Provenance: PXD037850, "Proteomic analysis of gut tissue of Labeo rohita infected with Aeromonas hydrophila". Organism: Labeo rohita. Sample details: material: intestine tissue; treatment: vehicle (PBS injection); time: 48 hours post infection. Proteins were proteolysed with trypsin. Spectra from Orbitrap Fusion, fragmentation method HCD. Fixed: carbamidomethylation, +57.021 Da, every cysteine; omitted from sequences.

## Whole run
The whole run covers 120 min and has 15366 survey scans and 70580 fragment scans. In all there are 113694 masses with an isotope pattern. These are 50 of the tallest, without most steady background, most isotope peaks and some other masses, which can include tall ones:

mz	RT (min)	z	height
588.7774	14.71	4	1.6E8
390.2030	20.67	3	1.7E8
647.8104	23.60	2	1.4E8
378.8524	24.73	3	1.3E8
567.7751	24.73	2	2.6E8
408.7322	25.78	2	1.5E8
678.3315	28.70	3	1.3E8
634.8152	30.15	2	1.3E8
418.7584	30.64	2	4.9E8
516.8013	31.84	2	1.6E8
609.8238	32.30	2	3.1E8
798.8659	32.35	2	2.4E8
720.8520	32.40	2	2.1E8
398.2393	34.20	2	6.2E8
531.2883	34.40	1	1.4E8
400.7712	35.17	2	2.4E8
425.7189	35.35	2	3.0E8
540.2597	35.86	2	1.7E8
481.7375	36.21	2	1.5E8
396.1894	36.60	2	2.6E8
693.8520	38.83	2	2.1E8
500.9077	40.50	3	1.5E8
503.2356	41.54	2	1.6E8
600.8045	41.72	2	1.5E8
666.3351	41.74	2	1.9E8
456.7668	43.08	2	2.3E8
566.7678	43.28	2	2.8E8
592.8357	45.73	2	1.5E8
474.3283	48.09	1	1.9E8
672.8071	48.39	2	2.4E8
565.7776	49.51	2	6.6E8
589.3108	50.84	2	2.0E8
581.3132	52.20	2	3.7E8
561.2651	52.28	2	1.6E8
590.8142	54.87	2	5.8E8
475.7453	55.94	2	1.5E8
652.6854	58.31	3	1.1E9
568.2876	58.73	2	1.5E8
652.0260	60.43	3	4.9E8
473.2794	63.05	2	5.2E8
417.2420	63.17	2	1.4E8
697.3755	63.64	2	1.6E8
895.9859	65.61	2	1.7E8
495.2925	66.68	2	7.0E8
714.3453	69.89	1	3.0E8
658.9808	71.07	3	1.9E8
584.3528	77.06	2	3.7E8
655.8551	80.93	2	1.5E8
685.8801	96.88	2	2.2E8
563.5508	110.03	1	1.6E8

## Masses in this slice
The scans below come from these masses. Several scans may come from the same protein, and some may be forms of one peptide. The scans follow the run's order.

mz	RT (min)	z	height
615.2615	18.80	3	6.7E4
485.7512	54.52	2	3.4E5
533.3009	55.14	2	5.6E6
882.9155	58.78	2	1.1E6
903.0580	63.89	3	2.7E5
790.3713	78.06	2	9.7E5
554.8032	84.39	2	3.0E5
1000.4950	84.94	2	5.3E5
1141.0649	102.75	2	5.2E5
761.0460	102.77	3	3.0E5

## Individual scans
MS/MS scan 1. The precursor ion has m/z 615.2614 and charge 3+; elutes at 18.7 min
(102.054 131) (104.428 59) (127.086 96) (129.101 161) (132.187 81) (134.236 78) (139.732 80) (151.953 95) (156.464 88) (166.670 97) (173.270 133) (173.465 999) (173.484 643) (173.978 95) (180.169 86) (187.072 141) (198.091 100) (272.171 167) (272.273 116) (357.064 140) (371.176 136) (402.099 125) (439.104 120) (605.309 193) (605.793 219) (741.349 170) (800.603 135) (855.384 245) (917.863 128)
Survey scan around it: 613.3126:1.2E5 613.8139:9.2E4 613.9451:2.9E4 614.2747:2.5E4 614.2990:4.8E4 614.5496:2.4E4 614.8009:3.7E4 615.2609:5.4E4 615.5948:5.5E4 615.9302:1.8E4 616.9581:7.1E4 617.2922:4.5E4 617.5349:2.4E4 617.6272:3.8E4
Fragment ions:
ion	m/z
y8	855.38
y6	741.35
y2	272.17
y6(2+)	371.18
Imm-E	102.05
First choice: NKGEDDGSGEGGPNEEPR [possible, 60%]

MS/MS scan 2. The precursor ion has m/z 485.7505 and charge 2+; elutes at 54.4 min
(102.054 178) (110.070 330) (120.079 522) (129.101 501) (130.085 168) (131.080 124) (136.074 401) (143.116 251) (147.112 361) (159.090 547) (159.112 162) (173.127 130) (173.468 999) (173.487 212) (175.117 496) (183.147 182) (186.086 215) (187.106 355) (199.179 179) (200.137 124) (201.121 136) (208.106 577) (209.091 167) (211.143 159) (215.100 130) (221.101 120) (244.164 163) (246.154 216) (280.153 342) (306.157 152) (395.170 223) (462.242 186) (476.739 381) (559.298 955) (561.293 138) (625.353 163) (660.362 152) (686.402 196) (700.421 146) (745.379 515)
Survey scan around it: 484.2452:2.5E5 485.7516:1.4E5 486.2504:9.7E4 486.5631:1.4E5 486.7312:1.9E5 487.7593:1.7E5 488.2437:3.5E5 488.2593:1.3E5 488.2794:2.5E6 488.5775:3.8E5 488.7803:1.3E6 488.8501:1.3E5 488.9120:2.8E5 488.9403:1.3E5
Fragment ions:
ion	m/z
y5	559.30
b2-H2O	208.11
Imm-W	159.09
y6	745.38
y1	175.12
p-H2O(2+)	476.74
y5(2+)	280.15
b3-NH3	395.17
y4	462.24
b2-NH3	209.09
y2	306.16
First choice: QPWPGVMR [confident, 98%]

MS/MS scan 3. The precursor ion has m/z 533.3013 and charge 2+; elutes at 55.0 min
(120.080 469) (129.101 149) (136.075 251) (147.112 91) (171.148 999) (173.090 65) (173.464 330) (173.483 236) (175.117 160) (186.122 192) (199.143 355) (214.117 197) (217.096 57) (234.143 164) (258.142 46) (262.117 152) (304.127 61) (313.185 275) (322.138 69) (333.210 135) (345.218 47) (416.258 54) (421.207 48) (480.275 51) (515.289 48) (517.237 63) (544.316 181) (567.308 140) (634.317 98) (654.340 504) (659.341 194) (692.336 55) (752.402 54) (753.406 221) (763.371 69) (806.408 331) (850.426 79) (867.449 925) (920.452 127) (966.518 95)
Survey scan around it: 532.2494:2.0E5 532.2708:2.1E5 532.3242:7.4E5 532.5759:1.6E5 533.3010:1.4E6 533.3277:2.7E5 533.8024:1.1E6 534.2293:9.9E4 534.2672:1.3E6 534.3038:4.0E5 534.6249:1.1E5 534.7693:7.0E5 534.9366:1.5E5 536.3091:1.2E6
Fragment ions:
ion	m/z
a2	171.15
y8	867.45
y6	654.34
Imm-F	120.08
b2	199.14
b3	313.19
y7	753.41
int VN	214.12
int VN-CO	186.12
y2	234.14
y1-H2O	129.10
y5	567.31
y3	333.21
y9	966.52
y1	147.11
y8-NH3	850.43
int SSF	322.14
int SSF-H2O	304.13
y4	480.28
int VSSF	421.21
First choice: VVNVSSFVSK [confident, 99%]
Probable co-eluting peptide: FNFDQAAVR [z=2] - y1 175.12, b2 262.12, y4 416.26, y5 544.32, y6 659.34, y7 806.41, y8 920.45

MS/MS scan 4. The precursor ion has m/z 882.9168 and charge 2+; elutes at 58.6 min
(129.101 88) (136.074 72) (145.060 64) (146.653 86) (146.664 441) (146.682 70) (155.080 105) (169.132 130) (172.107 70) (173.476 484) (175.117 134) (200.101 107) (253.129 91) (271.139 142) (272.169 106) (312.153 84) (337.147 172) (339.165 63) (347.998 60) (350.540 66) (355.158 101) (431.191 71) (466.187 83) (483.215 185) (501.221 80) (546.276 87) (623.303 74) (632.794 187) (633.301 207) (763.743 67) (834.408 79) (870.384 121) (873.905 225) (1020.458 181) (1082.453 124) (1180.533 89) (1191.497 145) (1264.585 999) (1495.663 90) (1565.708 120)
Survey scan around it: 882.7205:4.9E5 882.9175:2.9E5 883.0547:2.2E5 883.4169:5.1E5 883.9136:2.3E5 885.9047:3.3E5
Fragment ions:
ion	m/z
y11	1264.59
p-H2O(2+)	873.91
y11(2+) isotope	633.30
y11(2+)	632.79
b5-H2O	483.22
y9	1020.46
b3	271.14
y1	175.12
y14	1565.71
b2	200.10
b4-NH3	355.16
b3-H2O	253.13
b5	501.22
y7	834.41
int EPFG	431.19
a2	172.11
First choice: QAATEPFGEQAEVTMR [probable, 90%]

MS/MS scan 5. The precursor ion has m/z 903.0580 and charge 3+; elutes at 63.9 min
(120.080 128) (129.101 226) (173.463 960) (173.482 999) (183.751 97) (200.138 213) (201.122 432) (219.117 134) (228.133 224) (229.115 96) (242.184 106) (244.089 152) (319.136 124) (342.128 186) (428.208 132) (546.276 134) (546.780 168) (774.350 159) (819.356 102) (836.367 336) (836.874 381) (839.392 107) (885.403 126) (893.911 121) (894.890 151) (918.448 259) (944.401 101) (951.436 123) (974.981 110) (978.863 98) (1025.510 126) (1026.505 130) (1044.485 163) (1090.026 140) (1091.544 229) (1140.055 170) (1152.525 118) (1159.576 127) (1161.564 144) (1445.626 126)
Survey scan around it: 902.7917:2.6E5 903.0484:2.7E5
Fragment ions: nothing assigned
First choice: no confident match

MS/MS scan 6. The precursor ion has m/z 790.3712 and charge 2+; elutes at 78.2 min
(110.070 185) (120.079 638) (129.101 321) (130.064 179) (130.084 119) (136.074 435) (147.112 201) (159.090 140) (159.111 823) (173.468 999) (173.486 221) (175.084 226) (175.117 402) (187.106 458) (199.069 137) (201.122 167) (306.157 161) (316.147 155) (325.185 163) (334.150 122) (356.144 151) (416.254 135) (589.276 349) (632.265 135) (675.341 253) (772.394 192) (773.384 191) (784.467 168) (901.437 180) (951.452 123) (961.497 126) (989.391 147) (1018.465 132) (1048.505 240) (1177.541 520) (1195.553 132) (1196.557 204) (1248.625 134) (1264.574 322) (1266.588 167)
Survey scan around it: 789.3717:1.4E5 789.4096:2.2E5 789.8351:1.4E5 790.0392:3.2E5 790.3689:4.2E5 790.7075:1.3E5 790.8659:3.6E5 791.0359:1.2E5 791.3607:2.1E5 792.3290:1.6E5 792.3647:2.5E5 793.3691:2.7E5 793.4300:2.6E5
Fragment ions:
ion	m/z
a2	159.11
Imm-F	120.08
y10	1177.54
b2	187.11
y10(2+)	589.28
y11	1264.57
y1-H2O	129.10
y6	675.34
y1	147.11
y2-NH3	201.12
int FW-CO	306.16
b3	316.15
int PEE	356.14
Imm-W	159.09
y8	951.45
int FW	334.15
y1-NH3	130.08
First choice: SVESPEEFWGDVAK [probable, 90%]

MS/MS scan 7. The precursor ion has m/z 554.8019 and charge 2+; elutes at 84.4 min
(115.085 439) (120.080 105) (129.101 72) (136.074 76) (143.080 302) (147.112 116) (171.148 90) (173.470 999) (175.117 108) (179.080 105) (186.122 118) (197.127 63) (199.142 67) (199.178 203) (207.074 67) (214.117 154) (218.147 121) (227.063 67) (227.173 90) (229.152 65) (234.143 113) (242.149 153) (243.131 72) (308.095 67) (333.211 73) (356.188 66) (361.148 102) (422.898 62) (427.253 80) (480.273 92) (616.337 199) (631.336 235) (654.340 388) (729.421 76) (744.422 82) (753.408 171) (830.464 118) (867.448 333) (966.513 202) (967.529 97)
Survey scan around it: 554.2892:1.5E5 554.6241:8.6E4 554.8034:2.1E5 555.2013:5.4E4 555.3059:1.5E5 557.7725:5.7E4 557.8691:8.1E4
Relative to scan 3, this peptide measures about 43.00 Da heavier. Recurring here: that scan's y1, y2, y3, y4, y6, y7, y8 and y9. Moved by the same mass: that scan's b2 to 242.15, b3 to 356.19.
Fragment ions:
ion	m/z
a1	115.09
y6	654.34
y8	867.45
b1	143.08
y9	966.51
y7	753.41
int VN	214.12
b2	242.15
int VN-CO	186.12
y1	147.11
y2	234.14
Imm-F	120.08
y4	480.27
y3	333.21
y1-H2O	129.10
b3	356.19
First choice: [+43.0058]-VVNVSSFVSK [probable, 85%]

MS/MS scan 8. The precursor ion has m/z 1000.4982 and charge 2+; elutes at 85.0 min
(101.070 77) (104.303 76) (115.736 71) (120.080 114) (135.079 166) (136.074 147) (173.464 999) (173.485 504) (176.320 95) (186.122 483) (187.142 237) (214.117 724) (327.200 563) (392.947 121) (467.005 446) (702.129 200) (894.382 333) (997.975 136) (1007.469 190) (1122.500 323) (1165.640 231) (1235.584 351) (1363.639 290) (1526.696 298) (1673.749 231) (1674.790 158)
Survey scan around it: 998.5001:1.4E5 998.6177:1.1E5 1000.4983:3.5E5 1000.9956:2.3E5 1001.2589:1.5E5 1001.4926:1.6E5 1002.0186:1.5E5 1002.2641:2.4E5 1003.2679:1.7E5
Fragment ions:
ion	m/z
b2	214.12
b3	327.20
a2	186.12
y11	1235.58
y8	894.38
y10	1122.50
y13	1526.70
y12	1363.64
y9	1007.47
Imm-Y	136.07
Imm-F	120.08
Imm-Q	101.07
First choice: NVIFYQLDICDQGSSLK [confident, 99%]

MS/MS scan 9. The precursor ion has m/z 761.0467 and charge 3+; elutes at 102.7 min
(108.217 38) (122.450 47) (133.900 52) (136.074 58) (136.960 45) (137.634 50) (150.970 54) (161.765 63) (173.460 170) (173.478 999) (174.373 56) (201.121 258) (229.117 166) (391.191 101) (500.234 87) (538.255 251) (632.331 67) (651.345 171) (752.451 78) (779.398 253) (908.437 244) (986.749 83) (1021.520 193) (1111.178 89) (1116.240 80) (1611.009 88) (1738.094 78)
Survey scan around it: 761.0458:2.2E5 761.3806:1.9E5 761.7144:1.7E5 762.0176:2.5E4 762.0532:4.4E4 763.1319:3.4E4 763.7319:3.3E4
Fragment ions:
ion	m/z
a2	201.12
y6	779.40
y4	538.26
y7	908.44
y8	1021.52
y5	651.35
b2	229.12
y3	391.19
b5	500.23
First choice: DLGDVSTLADSSVIEQLFESR [probable, 90%]

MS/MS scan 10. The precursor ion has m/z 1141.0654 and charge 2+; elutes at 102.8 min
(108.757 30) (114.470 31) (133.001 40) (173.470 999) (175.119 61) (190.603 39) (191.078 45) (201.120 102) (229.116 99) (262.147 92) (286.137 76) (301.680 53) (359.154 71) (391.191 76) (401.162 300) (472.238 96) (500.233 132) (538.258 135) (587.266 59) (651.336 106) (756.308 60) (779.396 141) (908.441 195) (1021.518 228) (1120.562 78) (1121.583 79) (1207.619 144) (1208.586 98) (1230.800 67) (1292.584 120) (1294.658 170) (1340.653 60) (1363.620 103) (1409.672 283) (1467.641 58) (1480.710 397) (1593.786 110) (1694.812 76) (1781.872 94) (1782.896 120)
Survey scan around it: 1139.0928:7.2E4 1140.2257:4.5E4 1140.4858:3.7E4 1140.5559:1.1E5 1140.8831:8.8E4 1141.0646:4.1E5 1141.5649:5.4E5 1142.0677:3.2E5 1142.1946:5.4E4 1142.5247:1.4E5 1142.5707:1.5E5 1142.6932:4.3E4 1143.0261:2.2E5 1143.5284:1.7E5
Same neutral mass as scan 9, at another charge and at about the same time. The peaks in common include scan 9's b2, b5, y3, y4, y5, y6, y7 and y8.
Fragment ions:
ion	m/z
y13	1480.71
b4	401.16
y12	1409.67
y8	1021.52
y7	908.44
y11	1294.66
y10	1207.62
y6	779.40
y4	538.26
b5	500.23
y14	1593.79
y5	651.34
a2	201.12
b2	229.12
a5	472.24
y16	1781.87
y2	262.15
y15	1694.81
b3	286.14
y3	391.19
int GDVS	359.15
y1	175.12
b6	587.27
First choice: DLGDVSTLADSSVIEQLFESR [confident, 99%]

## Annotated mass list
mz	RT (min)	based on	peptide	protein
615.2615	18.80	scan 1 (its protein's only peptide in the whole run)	NKGEDDGSGEGGPNEEPR (uncertain)	Ladinin-1 isoform X1 (A0A498LJ20), if the peptide is right (rests on one peptide)
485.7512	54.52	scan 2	QPWPGVMR	Acetyl-coenzyme A synthetase (A0A498LU80)
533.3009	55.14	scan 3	VVNVSSFVSK	carbonyl reductase (NADPH) (A0A498N8S3)
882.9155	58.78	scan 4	QAATEPFGEQAEVTMR	carbonyl reductase (NADPH) (A0A498N8S3)
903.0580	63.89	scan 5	no label	-
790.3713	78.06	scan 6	SVESPEEFWGDVAK	Acetyl-coenzyme A synthetase (A0A498LU80)
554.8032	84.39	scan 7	[+43.0058]-VVNVSSFVSK	carbonyl reductase (NADPH) (A0A498N8S3)
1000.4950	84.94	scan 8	NVIFYQLDICDQGSSLK	carbonyl reductase (NADPH) (A0A498N8S3)
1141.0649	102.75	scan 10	DLGDVSTLADSSVIEQLFESR	Acetyl-coenzyme A synthetase (A0A498LU80)
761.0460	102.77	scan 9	DLGDVSTLADSSVIEQLFESR	Acetyl-coenzyme A synthetase (A0A498LU80)

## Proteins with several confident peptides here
- Scans 2, 6, 9 and 10: 3 peptides of Acetyl-coenzyme A synthetase (ROHU_030178, A0A498LU80). These scans cover residues 166-179, 630-637 and 786-806 of its 811 residues.
- Scans 3, 4, 7 and 8: 3 peptides of carbonyl reductase (NADPH) (ROHU_020449, A0A498N8S3). These scans cover residues 56-72, 97-112 and 135-144 of its 277 residues.